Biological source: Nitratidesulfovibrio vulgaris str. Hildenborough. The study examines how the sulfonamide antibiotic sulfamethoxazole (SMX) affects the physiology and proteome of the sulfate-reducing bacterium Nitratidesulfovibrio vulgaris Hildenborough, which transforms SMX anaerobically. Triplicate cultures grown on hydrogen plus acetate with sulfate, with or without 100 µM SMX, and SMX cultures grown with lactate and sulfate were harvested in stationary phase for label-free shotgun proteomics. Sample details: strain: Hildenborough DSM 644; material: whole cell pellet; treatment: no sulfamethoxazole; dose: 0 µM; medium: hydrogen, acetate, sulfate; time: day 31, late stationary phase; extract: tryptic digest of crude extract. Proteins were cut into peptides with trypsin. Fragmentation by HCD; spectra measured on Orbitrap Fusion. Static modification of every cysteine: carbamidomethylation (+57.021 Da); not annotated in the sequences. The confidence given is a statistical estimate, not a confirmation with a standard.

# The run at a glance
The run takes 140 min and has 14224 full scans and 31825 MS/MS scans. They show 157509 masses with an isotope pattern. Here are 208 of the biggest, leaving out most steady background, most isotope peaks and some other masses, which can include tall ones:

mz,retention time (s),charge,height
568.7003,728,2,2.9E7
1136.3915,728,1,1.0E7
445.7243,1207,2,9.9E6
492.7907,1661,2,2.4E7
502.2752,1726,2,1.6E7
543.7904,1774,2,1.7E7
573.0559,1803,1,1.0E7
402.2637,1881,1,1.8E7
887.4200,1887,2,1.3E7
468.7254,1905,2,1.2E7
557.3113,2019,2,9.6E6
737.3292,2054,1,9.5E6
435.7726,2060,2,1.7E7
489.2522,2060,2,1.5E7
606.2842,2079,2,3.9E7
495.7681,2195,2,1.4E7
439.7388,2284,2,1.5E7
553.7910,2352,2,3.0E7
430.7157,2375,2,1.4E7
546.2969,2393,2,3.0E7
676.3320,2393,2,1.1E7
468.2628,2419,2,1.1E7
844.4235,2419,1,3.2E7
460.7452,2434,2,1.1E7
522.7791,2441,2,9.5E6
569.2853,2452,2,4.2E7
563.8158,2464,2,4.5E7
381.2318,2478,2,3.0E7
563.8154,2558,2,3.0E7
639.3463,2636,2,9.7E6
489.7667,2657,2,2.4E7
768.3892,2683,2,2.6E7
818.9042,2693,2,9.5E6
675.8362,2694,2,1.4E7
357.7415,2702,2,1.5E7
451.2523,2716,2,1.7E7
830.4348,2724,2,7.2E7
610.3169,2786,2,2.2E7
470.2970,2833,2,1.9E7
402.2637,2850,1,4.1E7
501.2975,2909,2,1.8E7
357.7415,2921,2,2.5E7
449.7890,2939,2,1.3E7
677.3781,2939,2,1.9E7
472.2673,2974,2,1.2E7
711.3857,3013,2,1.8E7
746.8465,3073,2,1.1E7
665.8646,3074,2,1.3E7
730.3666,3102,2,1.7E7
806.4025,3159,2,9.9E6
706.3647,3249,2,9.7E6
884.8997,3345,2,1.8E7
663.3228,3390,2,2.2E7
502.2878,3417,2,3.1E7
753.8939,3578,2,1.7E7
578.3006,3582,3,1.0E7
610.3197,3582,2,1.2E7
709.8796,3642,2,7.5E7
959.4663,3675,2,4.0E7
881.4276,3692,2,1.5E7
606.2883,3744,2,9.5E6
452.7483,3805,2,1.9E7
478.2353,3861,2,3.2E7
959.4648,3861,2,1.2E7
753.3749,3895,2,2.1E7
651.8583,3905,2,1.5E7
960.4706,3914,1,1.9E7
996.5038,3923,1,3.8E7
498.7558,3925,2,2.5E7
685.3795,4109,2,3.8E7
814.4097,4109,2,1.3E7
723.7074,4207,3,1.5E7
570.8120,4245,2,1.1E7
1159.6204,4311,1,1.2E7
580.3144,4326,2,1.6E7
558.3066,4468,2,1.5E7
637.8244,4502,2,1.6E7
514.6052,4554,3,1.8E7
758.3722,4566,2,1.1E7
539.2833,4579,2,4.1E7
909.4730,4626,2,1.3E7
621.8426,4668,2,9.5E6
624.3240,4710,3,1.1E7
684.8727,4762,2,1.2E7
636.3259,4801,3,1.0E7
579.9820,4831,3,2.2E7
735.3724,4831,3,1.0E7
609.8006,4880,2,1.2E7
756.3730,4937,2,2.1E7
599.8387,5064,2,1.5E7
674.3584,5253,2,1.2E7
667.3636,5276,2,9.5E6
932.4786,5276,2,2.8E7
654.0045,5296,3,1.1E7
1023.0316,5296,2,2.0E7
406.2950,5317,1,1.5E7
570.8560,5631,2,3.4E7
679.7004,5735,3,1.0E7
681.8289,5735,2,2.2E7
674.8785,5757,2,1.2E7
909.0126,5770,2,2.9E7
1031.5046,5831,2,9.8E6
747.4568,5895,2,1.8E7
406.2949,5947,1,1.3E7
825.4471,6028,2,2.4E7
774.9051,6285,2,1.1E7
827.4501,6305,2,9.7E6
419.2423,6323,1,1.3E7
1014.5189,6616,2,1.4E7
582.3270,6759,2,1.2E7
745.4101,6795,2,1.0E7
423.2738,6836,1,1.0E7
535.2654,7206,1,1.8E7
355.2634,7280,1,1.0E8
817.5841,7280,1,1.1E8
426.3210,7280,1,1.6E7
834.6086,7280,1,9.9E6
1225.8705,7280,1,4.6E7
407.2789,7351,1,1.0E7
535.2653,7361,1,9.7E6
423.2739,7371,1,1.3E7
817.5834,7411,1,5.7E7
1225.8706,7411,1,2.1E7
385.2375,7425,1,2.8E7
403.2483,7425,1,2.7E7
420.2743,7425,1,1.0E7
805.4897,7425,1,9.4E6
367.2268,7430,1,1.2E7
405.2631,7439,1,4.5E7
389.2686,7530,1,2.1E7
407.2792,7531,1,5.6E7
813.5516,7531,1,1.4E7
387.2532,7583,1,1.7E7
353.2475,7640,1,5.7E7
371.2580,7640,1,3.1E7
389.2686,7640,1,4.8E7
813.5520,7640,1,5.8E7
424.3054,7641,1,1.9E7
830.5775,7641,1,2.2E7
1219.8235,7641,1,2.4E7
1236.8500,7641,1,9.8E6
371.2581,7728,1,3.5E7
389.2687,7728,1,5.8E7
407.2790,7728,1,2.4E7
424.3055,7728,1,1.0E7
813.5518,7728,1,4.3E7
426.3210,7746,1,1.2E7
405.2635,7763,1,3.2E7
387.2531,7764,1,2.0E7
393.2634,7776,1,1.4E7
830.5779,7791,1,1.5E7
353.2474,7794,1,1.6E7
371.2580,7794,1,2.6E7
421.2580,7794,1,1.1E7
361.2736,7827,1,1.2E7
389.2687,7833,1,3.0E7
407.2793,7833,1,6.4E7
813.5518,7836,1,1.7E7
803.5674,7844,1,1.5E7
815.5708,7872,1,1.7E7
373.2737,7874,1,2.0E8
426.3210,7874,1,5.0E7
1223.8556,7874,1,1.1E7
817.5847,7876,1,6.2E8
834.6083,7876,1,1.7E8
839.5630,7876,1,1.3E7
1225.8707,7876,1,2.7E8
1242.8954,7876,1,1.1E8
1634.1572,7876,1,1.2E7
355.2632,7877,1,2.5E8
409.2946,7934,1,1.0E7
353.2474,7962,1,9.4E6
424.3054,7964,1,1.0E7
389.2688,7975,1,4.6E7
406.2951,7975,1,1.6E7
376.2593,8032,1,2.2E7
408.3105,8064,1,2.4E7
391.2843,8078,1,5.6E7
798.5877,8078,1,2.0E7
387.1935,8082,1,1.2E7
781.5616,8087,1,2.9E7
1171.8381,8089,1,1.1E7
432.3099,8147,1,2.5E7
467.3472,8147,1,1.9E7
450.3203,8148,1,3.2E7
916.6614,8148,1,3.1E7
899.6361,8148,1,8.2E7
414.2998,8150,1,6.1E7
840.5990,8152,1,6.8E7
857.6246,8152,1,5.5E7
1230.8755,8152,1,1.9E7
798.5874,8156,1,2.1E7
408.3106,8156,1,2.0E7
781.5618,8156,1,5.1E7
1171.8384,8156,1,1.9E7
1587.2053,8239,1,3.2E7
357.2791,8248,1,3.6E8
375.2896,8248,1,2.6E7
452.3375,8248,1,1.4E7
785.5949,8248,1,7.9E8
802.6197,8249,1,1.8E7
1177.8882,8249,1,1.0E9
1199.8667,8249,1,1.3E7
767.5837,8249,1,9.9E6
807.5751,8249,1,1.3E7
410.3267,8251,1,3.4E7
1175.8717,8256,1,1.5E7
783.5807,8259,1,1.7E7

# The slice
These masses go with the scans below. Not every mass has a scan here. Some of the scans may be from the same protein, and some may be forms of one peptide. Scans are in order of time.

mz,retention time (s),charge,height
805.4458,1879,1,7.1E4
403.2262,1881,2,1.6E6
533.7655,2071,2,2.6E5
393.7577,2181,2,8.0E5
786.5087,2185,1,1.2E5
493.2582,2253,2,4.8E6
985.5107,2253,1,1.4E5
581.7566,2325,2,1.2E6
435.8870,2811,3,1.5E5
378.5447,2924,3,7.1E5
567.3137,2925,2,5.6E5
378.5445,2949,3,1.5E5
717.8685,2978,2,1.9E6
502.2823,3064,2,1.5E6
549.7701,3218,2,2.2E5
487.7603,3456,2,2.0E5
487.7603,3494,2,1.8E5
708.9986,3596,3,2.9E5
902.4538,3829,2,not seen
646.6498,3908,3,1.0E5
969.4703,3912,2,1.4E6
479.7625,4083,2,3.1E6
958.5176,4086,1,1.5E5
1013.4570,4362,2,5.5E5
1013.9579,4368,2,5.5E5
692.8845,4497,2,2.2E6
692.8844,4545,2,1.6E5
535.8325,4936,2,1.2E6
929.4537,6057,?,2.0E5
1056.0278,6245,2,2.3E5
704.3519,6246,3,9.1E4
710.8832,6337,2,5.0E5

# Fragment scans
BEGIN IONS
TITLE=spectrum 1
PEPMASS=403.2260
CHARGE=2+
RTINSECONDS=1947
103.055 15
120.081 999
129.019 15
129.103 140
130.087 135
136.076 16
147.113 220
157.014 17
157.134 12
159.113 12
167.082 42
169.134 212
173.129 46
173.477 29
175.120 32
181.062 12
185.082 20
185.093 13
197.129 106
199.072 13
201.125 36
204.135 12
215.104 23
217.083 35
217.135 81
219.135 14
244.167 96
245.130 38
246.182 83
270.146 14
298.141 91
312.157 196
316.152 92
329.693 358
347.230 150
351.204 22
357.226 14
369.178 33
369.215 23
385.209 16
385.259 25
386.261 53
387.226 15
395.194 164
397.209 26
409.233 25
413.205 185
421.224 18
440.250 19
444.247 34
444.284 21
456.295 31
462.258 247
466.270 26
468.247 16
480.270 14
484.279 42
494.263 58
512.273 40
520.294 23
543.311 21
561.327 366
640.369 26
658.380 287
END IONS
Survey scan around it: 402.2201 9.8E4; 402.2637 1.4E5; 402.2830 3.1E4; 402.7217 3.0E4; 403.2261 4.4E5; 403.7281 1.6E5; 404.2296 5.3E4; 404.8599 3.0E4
Putative peptide: FPVDTVK
Estimated confidence: high, 99%
Interpreted peaks:
147.113: y1
246.182: y2
347.230: y3
462.258: y4
561.327: y5
658.380: y6
329.693: y6²⁺
245.130: b2
129.103: y1-H2O
130.087: y1-NH3
444.247: y4-H2O
543.311: y5-H2O
640.369: y6-H2O
217.135: a2
169.134: int(PV-CO)
173.129: int(TV-CO)
197.129: int(PV)
199.072: int(DT-H2O)
201.125: int(TV)
215.104: int(VD)
217.083: int(DT)
298.141: int(VDT-H2O)
312.157: int(PVD)
316.152: int(VDT)
413.205: int(PVDT)
512.273: int(PVDTV)
120.081: imm. F

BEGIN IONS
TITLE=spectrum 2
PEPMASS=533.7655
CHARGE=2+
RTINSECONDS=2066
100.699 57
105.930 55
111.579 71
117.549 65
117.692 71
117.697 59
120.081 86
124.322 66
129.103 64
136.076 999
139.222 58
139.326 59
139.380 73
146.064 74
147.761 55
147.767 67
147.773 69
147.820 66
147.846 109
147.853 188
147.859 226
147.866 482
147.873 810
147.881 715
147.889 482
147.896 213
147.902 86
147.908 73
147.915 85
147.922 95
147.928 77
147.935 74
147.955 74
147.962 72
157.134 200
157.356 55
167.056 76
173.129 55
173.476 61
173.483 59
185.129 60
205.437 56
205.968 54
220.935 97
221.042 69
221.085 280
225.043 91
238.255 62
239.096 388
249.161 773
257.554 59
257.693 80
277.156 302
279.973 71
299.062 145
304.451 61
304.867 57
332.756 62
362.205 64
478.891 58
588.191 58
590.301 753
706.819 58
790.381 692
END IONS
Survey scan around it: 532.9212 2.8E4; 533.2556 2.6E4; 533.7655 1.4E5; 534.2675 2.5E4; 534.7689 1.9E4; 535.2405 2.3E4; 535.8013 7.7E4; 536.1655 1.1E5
Putative peptide: YLAEPMSQK
Estimated confidence: fairly high, 85%
Interpreted peaks:
362.205: y3
590.301: y5
790.381: y7
277.156: b2
129.103: y1-H2O
249.161: a2
136.076: imm. Y

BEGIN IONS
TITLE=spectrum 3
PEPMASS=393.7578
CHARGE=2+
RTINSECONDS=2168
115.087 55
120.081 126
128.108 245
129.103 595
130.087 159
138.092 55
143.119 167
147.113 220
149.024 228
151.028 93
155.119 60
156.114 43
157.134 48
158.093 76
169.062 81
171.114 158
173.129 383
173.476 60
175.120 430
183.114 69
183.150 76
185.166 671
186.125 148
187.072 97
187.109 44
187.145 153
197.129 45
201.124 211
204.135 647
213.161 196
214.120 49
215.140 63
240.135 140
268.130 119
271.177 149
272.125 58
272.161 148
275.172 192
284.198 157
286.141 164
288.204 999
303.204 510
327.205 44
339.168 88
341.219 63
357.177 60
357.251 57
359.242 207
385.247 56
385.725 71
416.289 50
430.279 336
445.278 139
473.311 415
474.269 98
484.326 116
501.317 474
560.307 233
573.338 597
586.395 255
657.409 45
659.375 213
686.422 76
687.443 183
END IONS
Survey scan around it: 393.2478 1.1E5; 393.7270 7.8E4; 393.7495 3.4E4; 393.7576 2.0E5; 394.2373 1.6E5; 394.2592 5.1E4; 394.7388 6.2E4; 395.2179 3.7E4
Putative peptide: VTIGIVGK
Estimated confidence: high, 99%
Interpreted peaks:
147.113: y1
204.135: y2
303.204: y3
416.289: y4
473.311: y5
586.395: y6
687.443: y7
201.124: b2
129.103: y1-H2O
130.087: y1-NH3
186.125: y2-H2O
187.109: y2-NH3
183.114: b2-H2O
173.129: a2
385.247: precursor-NH3²⁺
272.161: int(TIG)
284.198: int(IGI)
327.205: int(GIVG)
Probably mixed in: KVDGLAGK/2 at m/z 394.24, with y3 275.172, y5 445.278, y6 560.307, y7 659.375

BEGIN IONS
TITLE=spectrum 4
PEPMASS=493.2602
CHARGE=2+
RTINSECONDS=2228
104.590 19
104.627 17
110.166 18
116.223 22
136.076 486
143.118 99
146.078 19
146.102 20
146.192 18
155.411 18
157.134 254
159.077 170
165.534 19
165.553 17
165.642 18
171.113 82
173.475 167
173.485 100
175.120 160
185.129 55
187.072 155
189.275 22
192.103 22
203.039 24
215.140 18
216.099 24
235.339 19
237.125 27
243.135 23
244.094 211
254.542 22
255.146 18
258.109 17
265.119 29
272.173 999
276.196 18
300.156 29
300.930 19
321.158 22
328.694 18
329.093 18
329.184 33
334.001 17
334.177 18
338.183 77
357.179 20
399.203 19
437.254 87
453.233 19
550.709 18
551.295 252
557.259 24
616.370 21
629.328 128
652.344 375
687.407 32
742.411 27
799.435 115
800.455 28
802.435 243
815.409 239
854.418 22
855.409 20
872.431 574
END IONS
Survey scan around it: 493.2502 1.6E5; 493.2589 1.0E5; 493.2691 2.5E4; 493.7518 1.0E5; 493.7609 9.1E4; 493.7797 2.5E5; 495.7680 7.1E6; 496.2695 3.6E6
Putative peptide: LGYTNVYR
Estimated confidence: high, 99%
Interpreted peaks:
175.120: y1
338.183: y2
437.254: y3
551.295: y4
652.344: y5
815.409: y6
872.431: y7
171.113: b2
334.177: b3
321.158: y2-NH3
399.203: y6-H2O²⁺
854.418: y7-H2O
855.409: y7-NH3
143.118: a2
216.099: int(TN)
237.125: int(YT-CO)
265.119: int(YT)
136.076: imm. Y
Probably mixed in: AIDALQEVK/2 at m/z 493.78, with b2 185.129, b3 300.156, y5 616.370, y6 687.407, y7 802.435

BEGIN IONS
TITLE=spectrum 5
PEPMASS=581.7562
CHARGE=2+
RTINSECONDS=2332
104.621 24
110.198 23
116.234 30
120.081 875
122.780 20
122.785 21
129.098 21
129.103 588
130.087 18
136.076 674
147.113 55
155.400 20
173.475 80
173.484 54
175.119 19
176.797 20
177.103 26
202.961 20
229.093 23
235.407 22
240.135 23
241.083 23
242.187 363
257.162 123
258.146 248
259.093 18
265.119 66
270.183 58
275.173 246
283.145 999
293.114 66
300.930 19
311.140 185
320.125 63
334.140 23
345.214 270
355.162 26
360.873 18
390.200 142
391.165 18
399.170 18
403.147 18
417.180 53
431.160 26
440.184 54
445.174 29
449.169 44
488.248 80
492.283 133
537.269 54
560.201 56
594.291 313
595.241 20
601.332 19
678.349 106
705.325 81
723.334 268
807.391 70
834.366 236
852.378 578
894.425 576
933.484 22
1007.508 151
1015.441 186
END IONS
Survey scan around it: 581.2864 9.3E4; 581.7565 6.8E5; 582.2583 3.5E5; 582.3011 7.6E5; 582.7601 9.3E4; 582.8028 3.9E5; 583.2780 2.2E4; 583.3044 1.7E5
Putative peptide: FYEEGFDQK
Estimated confidence: high, 99%
Interpreted peaks:
147.113: y1
275.173: y2
390.200: y3
537.269: y4
594.291: y5
723.334: y6
852.378: y7
1015.441: y8
311.140: b2
440.184: b3
129.103: y1-H2O
130.087: y1-NH3
257.162: y2-H2O
258.146: y2-NH3
705.325: y6-H2O
834.366: y7-H2O
283.145: a2
241.083: int(EE-H2O)
259.093: int(EE)
265.119: int(YE-CO)
293.114: int(YE)
320.125: int(GFD)
334.140: int(EGF)
391.165: int(FDQ)
449.169: int(EGFD)
120.081: imm. F
136.076: imm. Y

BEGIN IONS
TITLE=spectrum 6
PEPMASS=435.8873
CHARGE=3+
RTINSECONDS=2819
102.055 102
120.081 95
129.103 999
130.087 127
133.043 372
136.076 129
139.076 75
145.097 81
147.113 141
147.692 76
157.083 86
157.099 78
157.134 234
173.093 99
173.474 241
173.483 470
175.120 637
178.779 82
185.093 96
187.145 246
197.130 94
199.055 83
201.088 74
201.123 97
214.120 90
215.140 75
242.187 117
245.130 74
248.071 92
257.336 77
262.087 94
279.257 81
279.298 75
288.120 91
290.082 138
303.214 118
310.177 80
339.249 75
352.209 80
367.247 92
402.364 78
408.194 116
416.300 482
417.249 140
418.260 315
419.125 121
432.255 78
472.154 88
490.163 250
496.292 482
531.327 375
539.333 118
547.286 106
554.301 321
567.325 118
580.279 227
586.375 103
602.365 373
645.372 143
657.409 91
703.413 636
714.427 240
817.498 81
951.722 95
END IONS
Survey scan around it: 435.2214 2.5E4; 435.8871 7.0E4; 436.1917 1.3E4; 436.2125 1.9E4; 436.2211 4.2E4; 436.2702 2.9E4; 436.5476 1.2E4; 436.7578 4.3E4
Putative peptide: CEEAITADLKR
Estimated confidence: high, 99%
Interpreted peaks:
175.120: y1
303.214: y2
416.300: y3
531.327: y4
602.365: y5
703.413: y6
352.209: y6²⁺
290.082: b2
419.125: b3
490.163: b4
472.154: b4-H2O
133.043: a1
262.087: a2
288.120: int(TAD)
102.055: imm. E

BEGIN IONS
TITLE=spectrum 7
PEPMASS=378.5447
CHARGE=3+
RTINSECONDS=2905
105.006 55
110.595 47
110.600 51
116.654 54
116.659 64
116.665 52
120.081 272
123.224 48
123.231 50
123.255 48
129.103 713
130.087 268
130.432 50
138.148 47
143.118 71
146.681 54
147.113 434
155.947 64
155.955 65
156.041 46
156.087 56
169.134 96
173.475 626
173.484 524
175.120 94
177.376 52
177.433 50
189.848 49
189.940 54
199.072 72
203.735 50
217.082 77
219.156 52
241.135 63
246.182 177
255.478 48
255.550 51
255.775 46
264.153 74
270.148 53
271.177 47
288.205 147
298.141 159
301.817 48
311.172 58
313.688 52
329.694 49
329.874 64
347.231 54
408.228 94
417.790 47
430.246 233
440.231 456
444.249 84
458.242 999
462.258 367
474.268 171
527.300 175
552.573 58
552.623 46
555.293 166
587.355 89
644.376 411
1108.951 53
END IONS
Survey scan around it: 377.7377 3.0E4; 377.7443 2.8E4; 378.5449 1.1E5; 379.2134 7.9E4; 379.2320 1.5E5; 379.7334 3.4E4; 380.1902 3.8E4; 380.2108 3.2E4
Compared with scan 1, this peptide measures about 328.17 Da heavier. The peaks in common include that scan's y1, y2, y3, y4 and y6²⁺.
Putative peptide: EAKFPVDTVK
Estimated confidence: high, 99%
Interpreted peaks:
147.113: y1
246.182: y2
347.231: y3
462.258: y4
329.694: y6²⁺
129.103: y1-H2O
130.087: y1-NH3
444.249: y4-H2O
311.172: b3-H2O
458.242: b4-H2O
555.293: b5-H2O
120.081: imm. F

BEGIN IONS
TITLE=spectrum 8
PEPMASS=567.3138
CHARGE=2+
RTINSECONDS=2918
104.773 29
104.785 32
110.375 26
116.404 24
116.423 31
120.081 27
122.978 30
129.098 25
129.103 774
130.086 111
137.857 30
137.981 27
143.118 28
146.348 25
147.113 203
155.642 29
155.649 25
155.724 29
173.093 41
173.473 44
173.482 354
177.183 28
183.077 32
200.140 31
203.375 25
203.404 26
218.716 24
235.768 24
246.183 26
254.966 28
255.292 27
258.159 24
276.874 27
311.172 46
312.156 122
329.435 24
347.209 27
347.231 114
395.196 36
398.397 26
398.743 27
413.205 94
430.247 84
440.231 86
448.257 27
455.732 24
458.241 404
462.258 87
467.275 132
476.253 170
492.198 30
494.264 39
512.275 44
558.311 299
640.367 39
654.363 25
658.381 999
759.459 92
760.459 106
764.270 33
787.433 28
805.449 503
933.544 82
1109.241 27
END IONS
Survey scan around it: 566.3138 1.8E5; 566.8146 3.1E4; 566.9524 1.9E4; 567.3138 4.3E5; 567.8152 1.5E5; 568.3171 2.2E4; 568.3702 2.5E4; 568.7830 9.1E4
Same neutral mass as scan 7, at another charge and at about the same time. The peaks in common include scan 7's y1, y2, y3 and y4.
Putative peptide: EAKFPVDTVK
Estimated confidence: high, 99%
Interpreted peaks:
147.113: y1
246.183: y2
347.231: y3
462.258: y4
658.381: y6
805.449: y7
933.544: y8
467.275: y8²⁺
476.253: b4
494.264: b9²⁺
129.103: y1-H2O
130.086: y1-NH3
640.367: y6-H2O
787.433: y7-H2O
183.077: b2-H2O
311.172: b3-H2O
312.156: b3-NH3
458.241: b4-H2O
654.363: b6-H2O
173.093: a2
448.257: a4
558.311: precursor-H2O²⁺
200.140: int(AK)
347.209: int(AKF)
413.205: int(PVDT)
512.275: int(PVDTV)
120.081: imm. F

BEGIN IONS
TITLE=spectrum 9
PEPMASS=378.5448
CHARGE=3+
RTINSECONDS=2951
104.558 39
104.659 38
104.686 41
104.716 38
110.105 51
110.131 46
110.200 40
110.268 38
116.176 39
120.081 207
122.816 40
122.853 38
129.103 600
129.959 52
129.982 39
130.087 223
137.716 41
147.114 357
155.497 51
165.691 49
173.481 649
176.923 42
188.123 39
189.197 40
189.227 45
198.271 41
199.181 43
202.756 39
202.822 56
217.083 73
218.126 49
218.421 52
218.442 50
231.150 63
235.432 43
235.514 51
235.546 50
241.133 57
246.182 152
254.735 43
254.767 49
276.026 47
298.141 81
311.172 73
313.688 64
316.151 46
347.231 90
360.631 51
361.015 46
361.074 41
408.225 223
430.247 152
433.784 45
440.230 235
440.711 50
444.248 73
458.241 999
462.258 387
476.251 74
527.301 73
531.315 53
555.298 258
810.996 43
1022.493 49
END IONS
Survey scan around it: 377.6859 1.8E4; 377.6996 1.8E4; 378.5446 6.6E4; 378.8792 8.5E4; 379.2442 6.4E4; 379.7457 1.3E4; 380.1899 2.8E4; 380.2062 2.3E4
The same precursor as scan 7. The peaks in common include scan 7's y1, y2, y3 and y4.
Putative peptide: EAKFPVDTVK
Estimated confidence: high, 99%
Interpreted peaks:
147.114: y1
246.182: y2
347.231: y3
462.258: y4
476.251: b4
129.103: y1-H2O
130.087: y1-NH3
444.248: y4-H2O
311.172: b3-H2O
458.241: b4-H2O
555.298: b5-H2O
217.083: int(DT)
298.141: int(VDT-H2O)
316.151: int(VDT)
120.081: imm. F

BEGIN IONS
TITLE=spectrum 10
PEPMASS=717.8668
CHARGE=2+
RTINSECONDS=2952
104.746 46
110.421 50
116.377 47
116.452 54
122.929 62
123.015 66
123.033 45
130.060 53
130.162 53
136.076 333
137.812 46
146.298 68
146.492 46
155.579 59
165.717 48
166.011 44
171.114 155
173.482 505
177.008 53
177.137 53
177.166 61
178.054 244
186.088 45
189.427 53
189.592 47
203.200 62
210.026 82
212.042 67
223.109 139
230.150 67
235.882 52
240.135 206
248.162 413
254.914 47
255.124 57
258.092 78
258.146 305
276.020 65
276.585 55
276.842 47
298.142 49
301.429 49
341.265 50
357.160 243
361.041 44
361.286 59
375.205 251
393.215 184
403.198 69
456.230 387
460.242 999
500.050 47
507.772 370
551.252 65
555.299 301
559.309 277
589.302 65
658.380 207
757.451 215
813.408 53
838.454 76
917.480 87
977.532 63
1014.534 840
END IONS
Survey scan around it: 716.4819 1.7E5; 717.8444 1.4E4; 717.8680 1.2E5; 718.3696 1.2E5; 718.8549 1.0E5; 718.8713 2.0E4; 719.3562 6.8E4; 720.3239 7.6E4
Putative peptide: LGSYPCVVVPDTK
Estimated confidence: high, 99%
Interpreted peaks:
248.162: y2
460.242: y4
559.309: y5
658.380: y6
757.451: y7
917.480: y8
1014.534: y9
507.772: y9²⁺
589.302: y10²⁺
171.114: b2
258.146: b3
240.135: b3-H2O
403.198: b4-H2O
230.150: a3
258.092: int(PC)
357.160: int(PCV)
456.230: int(PCVV)
555.299: int(PCVVV)
136.076: imm. Y

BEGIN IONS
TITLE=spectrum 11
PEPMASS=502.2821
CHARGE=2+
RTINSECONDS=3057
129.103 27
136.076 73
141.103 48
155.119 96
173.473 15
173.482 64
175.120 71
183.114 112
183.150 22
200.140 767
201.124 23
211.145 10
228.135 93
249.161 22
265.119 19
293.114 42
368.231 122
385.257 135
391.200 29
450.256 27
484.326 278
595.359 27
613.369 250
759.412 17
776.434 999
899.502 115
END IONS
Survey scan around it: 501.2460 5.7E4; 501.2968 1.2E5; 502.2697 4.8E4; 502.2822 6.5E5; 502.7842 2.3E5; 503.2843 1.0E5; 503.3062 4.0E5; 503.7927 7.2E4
Putative peptide: NIYEVPLR
Estimated confidence: high, 99%
Interpreted peaks:
175.120: y1
385.257: y3
484.326: y4
613.369: y5
776.434: y6
228.135: b2
391.200: b3
368.231: y3-NH3
595.359: y5-H2O
759.412: y6-NH3
200.140: a2
183.150: int(PL-CO)
211.145: int(PL)
265.119: int(YE-CO)
293.114: int(YE)
136.076: imm. Y

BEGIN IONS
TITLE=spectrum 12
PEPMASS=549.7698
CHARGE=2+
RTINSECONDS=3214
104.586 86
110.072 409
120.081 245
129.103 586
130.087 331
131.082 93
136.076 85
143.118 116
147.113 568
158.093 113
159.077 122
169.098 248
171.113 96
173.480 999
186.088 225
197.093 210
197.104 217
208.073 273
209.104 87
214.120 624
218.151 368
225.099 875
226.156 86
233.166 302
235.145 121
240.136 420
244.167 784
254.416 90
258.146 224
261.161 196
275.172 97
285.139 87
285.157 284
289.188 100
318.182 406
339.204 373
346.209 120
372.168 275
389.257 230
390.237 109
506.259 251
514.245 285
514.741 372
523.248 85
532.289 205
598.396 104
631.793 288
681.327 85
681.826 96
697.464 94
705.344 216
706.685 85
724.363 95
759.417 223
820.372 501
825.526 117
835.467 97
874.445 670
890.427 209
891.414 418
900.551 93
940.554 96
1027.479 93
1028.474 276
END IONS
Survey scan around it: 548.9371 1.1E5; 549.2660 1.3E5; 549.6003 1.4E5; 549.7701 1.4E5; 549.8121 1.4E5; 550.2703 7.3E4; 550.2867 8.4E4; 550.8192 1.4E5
Putative peptide: SHN[+0.9840]GAVWAQK
Estimated confidence: high, 99%
Interpreted peaks:
147.113: y1
275.172: y2
346.209: y3
532.289: y4
759.417: y7
874.445: y8
506.259: y9²⁺
225.099: b2
129.103: y1-H2O
130.087: y1-NH3
258.146: y2-NH3
197.104: a2
110.072: imm. H

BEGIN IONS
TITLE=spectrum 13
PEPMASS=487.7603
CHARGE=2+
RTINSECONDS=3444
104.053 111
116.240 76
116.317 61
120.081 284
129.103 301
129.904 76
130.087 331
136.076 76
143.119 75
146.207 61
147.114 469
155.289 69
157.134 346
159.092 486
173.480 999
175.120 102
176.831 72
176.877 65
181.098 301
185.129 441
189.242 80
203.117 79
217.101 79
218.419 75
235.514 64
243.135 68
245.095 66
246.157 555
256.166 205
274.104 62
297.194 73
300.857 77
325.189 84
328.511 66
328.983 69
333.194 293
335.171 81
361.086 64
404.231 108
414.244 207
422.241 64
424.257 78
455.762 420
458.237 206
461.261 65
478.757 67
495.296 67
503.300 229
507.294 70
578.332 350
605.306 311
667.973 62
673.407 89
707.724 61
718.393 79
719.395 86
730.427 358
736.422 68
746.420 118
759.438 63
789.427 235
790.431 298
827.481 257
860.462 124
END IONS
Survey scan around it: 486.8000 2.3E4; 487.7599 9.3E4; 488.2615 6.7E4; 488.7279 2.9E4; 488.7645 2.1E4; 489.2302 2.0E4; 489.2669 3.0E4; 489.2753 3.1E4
Putative peptide: M[+15.9949]PGGIVAWK
Estimated confidence: high, 99%
Interpreted peaks:
147.114: y1
333.194: y2
404.231: y3
503.300: y4
673.407: y6
730.427: y7
827.481: y8
414.244: y8²⁺
245.095: b2
129.103: y1-H2O
130.087: y1-NH3
181.098: b2-CH4SO
507.294: b6-CH4SO
578.332: b7-CH4SO
217.101: a2
455.762: precursor-CH4SO²⁺
478.757: precursor-H2O²⁺
325.189: int(PGGI)
424.257: int(PGGIV)
495.296: int(PGGIVA)
104.053: imm. M
159.092: imm. W

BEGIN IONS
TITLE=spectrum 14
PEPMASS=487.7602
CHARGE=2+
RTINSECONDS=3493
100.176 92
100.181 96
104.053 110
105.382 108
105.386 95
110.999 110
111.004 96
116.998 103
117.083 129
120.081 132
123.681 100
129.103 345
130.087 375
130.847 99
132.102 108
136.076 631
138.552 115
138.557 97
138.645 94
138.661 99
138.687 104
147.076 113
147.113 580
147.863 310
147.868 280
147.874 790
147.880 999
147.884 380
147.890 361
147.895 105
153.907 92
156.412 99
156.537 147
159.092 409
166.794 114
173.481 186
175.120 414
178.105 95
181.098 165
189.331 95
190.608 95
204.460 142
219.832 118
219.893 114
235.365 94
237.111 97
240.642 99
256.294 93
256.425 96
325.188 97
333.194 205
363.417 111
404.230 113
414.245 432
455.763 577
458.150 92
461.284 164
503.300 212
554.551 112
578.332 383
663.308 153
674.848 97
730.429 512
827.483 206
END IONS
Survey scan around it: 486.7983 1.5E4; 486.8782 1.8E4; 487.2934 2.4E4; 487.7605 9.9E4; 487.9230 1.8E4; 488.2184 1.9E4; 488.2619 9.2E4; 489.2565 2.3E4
The same precursor as scan 13. Shared peaks include scan 13's y1, y2, y3, y4, y7, y8 and y8²⁺.
Putative peptide: M[+15.9949]PGGIVAWK
Estimated confidence: high, 99%
Interpreted peaks:
147.113: y1
333.194: y2
404.230: y3
503.300: y4
730.429: y7
827.483: y8
414.245: y8²⁺
129.103: y1-H2O
130.087: y1-NH3
181.098: b2-CH4SO
578.332: b7-CH4SO
455.763: precursor-CH4SO²⁺
325.188: int(PGGI)
104.053: imm. M
159.092: imm. W

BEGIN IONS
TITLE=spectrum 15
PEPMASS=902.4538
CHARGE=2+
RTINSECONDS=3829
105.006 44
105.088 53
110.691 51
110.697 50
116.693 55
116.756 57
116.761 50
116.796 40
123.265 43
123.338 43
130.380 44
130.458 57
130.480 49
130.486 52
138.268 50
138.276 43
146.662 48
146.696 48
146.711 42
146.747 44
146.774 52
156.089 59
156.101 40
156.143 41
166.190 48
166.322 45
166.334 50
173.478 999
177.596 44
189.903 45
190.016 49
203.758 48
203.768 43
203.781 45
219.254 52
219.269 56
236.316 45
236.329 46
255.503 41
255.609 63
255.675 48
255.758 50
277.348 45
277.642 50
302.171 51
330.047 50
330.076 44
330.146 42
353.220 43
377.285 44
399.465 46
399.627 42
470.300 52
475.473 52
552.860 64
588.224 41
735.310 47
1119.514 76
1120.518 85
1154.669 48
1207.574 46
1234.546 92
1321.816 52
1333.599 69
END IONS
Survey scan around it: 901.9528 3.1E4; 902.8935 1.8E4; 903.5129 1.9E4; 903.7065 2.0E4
Putative peptide: AHDAYGVKHIDERHR
Estimated confidence: low, 55%
Alternative assignments: VASIVVDGEVVGGEGMER at M+1 (very low, 15%)
More than one sequence is compatible with the scan.
Interpreted peaks (first sequence):
1207.574: b11

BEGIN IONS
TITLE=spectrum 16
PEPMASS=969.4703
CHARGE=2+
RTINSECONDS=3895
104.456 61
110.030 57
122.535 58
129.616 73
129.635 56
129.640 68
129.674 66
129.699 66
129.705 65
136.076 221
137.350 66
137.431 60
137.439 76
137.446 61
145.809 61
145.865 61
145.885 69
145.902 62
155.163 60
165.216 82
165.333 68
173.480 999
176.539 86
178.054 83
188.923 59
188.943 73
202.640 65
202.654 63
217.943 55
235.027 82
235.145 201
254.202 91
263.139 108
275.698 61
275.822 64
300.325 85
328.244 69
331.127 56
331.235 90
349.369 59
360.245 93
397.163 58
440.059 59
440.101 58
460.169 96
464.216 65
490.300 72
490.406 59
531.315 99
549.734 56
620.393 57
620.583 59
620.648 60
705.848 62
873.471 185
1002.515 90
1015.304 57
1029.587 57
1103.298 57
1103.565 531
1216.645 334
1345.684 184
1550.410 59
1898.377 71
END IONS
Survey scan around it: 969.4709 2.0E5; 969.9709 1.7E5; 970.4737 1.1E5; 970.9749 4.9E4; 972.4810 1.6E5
Putative peptide: YVNSEEITEENVAEALK
Estimated confidence: high, 99%
Interpreted peaks:
331.235: y3
531.315: y5
873.471: y8
1002.515: y9
1103.565: y10
1216.645: y11
1345.684: y12
263.139: b2
464.216: b4
235.145: a2
331.127: int(NSE)
460.169: int(NSEE)
136.076: imm. Y

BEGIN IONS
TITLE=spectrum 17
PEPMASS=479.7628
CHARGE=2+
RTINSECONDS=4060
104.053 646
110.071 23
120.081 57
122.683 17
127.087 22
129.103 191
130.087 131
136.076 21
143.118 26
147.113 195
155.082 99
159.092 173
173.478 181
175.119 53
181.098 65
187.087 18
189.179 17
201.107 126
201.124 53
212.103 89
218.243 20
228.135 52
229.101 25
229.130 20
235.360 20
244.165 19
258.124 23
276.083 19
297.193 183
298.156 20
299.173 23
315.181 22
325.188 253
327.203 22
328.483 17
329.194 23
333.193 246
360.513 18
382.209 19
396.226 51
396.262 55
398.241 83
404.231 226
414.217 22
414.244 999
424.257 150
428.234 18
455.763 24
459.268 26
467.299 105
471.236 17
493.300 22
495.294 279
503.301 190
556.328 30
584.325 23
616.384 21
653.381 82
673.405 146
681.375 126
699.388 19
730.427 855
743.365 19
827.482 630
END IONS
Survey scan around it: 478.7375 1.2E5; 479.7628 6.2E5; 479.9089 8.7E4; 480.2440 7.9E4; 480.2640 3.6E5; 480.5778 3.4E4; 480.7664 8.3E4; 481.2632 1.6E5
Relative to scan 14, the neutral mass is about 15.99 Da lighter. Recurring here: that scan's y1, y2, y3, y4, y7, y8 and y8²⁺.
Putative peptide: MPGGIVAWK
Estimated confidence: high, 99%
Interpreted peaks:
147.113: y1
333.193: y2
404.231: y3
503.301: y4
616.384: y5
673.405: y6
730.427: y7
827.482: y8
414.244: y8²⁺
229.101: b2
129.103: y1-H2O
130.087: y1-NH3
315.181: y2-H2O
201.107: a2
127.087: int(PG-CO)
155.082: int(PG)
212.103: int(PGG)
228.135: int(GGI)
258.124: int(AW)
325.188: int(PGGI)
327.203: int(GGIV)
424.257: int(PGGIV)
495.294: int(PGGIVA)
104.053: imm. M
159.092: imm. W

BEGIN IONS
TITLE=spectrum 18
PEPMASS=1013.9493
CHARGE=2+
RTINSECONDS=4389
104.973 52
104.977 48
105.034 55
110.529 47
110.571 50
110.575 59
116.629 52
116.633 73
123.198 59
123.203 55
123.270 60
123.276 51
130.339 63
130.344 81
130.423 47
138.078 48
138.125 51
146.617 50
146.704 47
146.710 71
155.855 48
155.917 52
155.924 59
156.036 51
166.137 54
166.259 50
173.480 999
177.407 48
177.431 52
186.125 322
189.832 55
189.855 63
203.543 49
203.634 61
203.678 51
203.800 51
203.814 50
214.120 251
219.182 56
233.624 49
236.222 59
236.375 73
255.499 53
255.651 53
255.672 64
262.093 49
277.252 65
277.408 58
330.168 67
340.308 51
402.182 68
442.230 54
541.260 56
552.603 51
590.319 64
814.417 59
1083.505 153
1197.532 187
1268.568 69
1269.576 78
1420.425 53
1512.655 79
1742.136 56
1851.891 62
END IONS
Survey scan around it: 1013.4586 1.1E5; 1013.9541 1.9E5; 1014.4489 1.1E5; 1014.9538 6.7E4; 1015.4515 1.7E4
Putative peptide: NVMGLEDANSEEFN[+0.9840]ELSK
Estimated confidence: very low, 25%
Alternative assignments: NVMGLEDAN[+0.9840]SEEFNELSK (very low, 25%)
Positional isomers that this scan does not fully resolve.
Interpreted peaks (first sequence):
1197.532: y10
1268.568: y11
214.120: b2
402.182: b4
186.125: a2
330.168: int(ELS)
1269.576: y11 M+1

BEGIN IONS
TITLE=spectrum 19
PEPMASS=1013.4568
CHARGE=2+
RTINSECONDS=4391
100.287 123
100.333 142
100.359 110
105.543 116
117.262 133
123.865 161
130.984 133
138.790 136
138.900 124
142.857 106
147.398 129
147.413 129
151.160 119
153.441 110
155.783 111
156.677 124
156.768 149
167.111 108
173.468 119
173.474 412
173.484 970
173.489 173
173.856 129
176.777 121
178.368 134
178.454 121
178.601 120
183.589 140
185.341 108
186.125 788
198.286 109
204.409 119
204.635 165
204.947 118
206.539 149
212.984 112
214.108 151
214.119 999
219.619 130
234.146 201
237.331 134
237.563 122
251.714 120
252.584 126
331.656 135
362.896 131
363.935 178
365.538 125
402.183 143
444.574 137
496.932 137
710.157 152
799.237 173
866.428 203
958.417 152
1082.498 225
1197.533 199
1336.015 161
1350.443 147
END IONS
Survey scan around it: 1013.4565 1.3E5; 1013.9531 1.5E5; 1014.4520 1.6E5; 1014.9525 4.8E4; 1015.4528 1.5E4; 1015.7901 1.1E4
Putative peptide: NVMGLEDANSEEFNELSK
Estimated confidence: fairly high, 90%
Interpreted peaks:
234.146: y2
866.428: y7
1082.498: y9
214.119: b2
402.183: b4
186.125: a2

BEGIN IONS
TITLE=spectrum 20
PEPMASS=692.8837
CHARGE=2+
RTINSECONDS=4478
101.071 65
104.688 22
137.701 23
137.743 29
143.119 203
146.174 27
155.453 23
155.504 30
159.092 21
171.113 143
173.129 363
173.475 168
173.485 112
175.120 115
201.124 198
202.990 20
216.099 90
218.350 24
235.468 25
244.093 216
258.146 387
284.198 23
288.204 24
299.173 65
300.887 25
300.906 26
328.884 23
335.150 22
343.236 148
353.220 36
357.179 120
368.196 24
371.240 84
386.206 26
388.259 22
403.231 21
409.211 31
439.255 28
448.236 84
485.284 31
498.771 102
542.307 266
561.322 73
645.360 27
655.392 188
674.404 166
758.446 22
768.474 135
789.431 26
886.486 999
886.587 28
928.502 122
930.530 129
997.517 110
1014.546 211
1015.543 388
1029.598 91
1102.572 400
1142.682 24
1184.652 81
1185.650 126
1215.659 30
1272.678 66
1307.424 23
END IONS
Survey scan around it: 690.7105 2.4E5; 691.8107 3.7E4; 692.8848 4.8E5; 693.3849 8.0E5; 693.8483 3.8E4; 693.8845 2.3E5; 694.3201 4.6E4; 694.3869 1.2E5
Putative peptide: SIGIQPDIILCR
Estimated confidence: high, 99%
Interpreted peaks:
175.120: y1
335.150: y2
448.236: y3
561.322: y4
674.404: y5
789.431: y6
886.486: y7
1014.546: y8
1184.652: y10
201.124: b2
258.146: b3
997.517: y8-NH3
498.771: y8-H2O²⁺
353.220: b4-H2O
173.129: a2
299.173: int(GIQ)
439.255: int(PDII)
101.071: imm. Q
Probably mixed in: IGISSCLLGNPVR/2 at m/z 693.39, with b2 171.113, b3 284.198, y3 371.240, y4 485.284, y5 542.307, y6 655.392, y7 768.474, y8 928.502, y9 1015.543, y10 1102.572, y11 1215.659, y12 1272.678

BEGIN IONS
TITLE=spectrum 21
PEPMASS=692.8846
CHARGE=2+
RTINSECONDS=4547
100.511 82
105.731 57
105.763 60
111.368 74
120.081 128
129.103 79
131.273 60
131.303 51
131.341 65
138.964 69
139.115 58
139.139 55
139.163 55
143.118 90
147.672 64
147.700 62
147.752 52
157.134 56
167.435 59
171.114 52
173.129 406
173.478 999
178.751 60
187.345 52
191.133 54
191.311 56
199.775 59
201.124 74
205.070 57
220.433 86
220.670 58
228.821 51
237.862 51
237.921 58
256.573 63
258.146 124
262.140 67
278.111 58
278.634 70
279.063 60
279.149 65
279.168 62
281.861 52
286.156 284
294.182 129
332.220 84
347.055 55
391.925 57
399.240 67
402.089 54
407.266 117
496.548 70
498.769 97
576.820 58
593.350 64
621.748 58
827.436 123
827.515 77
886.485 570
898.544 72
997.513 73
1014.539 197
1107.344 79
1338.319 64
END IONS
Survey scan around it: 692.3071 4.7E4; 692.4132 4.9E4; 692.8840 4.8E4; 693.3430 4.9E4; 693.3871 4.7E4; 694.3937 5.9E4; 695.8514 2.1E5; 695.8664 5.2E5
The same precursor as scan 20. Shared peaks include scan 20's b2, b3, y7 and y8.
Putative peptide: SIGIQPDIILCR
Estimated confidence: fairly high, 90%
Interpreted peaks:
886.485: y7
1014.539: y8
201.124: b2
258.146: b3
997.513: y8-NH3
498.769: y8-H2O²⁺
173.129: a2

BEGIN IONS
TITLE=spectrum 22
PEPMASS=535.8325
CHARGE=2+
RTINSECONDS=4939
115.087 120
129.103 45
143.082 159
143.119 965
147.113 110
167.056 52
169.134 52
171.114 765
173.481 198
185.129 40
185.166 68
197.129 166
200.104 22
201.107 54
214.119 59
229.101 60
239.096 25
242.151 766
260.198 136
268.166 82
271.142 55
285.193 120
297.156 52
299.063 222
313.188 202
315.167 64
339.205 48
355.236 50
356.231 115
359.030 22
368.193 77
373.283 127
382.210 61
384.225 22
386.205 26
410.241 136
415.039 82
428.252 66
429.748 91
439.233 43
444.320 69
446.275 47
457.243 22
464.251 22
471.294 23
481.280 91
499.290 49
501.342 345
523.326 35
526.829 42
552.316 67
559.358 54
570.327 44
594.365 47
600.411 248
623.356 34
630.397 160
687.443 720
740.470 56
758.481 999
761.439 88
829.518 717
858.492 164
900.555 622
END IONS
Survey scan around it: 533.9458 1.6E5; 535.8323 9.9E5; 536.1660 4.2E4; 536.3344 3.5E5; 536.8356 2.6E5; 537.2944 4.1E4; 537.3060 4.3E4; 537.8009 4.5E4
Putative peptide: GLAAASVGALLK
Estimated confidence: high, 99%
Interpreted peaks:
147.113: y1
260.198: y2
373.283: y3
444.320: y4
501.342: y5
600.411: y6
687.443: y7
758.481: y8
829.518: y9
900.555: y10
171.114: b2
242.151: b3
313.188: b4
384.225: b5
570.327: b7
129.103: y1-H2O
740.470: y8-H2O
552.316: b7-H2O
143.119: a2
285.193: a4
356.231: a5
526.829: precursor-H2O²⁺
115.087: int(AA-CO)
143.082: int(AA)
185.129: int(LA)
214.119: int(AAA)
315.167: int(ASVG)
355.236: int(GALL)

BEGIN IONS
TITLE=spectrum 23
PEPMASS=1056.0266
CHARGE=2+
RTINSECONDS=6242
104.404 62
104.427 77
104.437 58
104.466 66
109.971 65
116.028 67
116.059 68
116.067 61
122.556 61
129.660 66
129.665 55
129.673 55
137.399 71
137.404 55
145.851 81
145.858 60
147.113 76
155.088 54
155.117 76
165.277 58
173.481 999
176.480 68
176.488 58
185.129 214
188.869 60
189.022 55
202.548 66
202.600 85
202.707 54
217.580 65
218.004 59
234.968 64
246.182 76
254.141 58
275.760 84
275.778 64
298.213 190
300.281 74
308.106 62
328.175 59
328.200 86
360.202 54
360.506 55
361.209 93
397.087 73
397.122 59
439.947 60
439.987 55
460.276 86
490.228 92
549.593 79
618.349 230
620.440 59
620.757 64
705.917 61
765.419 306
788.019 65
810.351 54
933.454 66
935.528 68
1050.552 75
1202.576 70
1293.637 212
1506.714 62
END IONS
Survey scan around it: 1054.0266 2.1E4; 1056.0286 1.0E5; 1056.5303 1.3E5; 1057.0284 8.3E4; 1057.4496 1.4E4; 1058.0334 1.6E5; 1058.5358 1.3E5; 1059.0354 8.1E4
Putative peptide: IALFCNVDQDAVFSAVDVK
Estimated confidence: high, 99%
Interpreted peaks:
147.113: y1
246.182: y2
361.209: y3
460.276: y4
618.349: y6
765.419: y7
935.528: y9
1050.552: y10
1293.637: y12
185.129: b2
298.213: b3
933.454: b8

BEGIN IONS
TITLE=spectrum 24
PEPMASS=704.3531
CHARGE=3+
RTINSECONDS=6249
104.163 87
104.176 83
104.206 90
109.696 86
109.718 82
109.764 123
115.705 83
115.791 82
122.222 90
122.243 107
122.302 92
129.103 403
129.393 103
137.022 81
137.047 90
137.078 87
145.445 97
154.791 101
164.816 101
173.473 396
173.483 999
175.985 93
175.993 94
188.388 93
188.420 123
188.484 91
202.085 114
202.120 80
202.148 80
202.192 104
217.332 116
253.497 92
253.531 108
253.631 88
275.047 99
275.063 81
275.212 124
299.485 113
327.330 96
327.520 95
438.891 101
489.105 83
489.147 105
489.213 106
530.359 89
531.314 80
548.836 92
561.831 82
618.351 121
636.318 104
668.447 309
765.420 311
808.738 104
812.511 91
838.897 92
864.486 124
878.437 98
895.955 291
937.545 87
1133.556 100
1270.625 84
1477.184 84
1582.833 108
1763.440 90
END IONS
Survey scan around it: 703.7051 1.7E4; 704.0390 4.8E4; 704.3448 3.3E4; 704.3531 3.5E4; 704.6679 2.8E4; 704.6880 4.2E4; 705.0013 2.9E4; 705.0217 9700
Putative peptide: IALFCNVDQDAVFSAVDVK
Estimated confidence: low, 60%
Interpreted peaks:
531.314: y5
618.351: y6
765.420: y7
864.486: y8
129.103: y1-H2O

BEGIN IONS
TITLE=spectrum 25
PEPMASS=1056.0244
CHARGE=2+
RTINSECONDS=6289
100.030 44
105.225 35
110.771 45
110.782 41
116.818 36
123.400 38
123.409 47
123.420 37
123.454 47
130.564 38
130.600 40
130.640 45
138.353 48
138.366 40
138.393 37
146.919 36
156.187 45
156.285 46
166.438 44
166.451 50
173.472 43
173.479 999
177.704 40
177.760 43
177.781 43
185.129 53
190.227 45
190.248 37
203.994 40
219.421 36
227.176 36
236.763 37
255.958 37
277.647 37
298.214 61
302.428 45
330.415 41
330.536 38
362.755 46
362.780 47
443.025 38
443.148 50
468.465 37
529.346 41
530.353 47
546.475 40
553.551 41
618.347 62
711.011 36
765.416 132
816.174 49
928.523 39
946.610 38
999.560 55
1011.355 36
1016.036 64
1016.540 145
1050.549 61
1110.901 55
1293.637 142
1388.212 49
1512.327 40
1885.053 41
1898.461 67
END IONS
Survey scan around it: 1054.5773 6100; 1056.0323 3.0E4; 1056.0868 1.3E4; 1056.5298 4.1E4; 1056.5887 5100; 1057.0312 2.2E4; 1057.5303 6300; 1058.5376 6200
The same precursor as scan 23. Shared peaks include scan 23's b2, b3, y6, y7, y10 and y12.
Putative peptide: IALFCNVDQDAVFSAVDVK
Estimated confidence: fairly high, 90%
Interpreted peaks:
618.347: y6
765.416: y7
1050.549: y10
1293.637: y12
185.129: b2
298.214: b3

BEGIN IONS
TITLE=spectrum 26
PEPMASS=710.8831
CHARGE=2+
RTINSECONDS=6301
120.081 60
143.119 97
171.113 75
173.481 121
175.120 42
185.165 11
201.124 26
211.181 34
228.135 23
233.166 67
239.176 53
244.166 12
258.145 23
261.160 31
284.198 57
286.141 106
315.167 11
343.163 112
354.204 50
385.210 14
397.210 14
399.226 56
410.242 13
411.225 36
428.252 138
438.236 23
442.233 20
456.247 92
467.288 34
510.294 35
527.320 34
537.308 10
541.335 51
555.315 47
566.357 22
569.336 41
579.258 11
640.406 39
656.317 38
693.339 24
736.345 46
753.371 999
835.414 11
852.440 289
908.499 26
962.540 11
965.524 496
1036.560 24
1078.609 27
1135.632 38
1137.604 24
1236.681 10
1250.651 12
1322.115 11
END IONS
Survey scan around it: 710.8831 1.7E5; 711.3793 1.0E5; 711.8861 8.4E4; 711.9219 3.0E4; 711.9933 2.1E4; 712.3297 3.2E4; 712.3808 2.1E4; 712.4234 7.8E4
Putative peptide: GLDGILVPGGFGYR
Estimated confidence: high, 99%
Interpreted peaks:
175.120: y1
656.317: y6
753.371: y7
852.440: y8
965.524: y9
1078.609: y10
1135.632: y11
1250.651: y12
171.113: b2
286.141: b3
343.163: b4
456.247: b5
569.336: b6
736.345: y7-NH3
835.414: y8-NH3
438.236: b5-H2O
143.119: a2
258.145: a3
315.167: a4
428.252: a5
541.335: a6
284.198: int(GIL)
399.226: int(LDGI)
579.258: int(PGGFGY)
120.081: imm. F

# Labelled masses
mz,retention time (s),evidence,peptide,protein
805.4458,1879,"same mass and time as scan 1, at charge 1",FPVDTVK,Rhodanese-like domain protein (Q727V2)
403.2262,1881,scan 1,FPVDTVK,Rhodanese-like domain protein (Q727V2)
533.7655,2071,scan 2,YLAEPMSQK,pyrG
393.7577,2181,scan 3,VTIGIVGK,pyrG
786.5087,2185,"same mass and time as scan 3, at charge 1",VTIGIVGK,pyrG
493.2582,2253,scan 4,LGYTNVYR,Rhodanese-like domain protein (Q727V2)
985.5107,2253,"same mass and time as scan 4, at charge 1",LGYTNVYR,Rhodanese-like domain protein (Q727V2)
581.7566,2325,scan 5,FYEEGFDQK,pyrG
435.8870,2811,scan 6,CEEAITADLKR,pyrG
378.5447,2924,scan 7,EAKFPVDTVK,Rhodanese-like domain protein (Q727V2)
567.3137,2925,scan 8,EAKFPVDTVK,Rhodanese-like domain protein (Q727V2)
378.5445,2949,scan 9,EAKFPVDTVK,Rhodanese-like domain protein (Q727V2)
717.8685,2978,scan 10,LGSYPCVVVPDTK,pyrG
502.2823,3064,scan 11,NIYEVPLR,pyrG
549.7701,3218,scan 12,SHN[+0.9840]GAVWAQK,Rhodanese-like domain protein (Q727V2)
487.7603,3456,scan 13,M[+15.9949]PGGIVAWK,Rhodanese-like domain protein (Q727V2)
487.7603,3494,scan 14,M[+15.9949]PGGIVAWK,Rhodanese-like domain protein (Q727V2)
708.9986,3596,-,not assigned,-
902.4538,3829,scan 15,AHDAYGVKHIDERHR (uncertain),"pyrG, if the peptide is right"
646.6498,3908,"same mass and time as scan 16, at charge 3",YVNSEEITEENVAEALK,pyrG
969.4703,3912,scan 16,YVNSEEITEENVAEALK,pyrG
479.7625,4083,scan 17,MPGGIVAWK,Rhodanese-like domain protein (Q727V2)
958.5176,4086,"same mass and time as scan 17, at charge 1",MPGGIVAWK,Rhodanese-like domain protein (Q727V2)
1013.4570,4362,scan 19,NVMGLEDANSEEFNELSK,pyrG
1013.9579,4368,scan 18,NVMGLEDANSEEFN[+0.9840]ELSK (only a guess),"pyrG, if the peptide is right"
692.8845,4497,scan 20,SIGIQPDIILCR,pyrG
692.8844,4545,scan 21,SIGIQPDIILCR,pyrG
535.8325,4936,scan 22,GLAAASVGALLK,pyrG
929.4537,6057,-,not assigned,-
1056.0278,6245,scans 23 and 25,IALFCNVDQDAVFSAVDVK,pyrG
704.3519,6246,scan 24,IALFCNVDQDAVFSAVDVK (uncertain),"pyrG, if the peptide is right"
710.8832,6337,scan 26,GLDGILVPGGFGYR,pyrG

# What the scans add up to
- Scans 1, 4, 7, 8, 9, 12, 13, 14 and 17: 5 peptides of Rhodanese-like domain protein (DVU_2752, Q727V2). These scans cover residues 137-173 of its 173 residues.
- Scans 2, 3, 5, 6, 10, 11, 16, 19, 20, 21, 22, 23, 25 and 26: 12 peptides of CTP synthase (pyrG, Q72BL2). These scans cover residues 19-30, 79-87, 201-223, 225-260, 291-298, 328-358, 394-411 and 444-456 of its 547 residues. Scans 15, 18 and 24 may belong here too.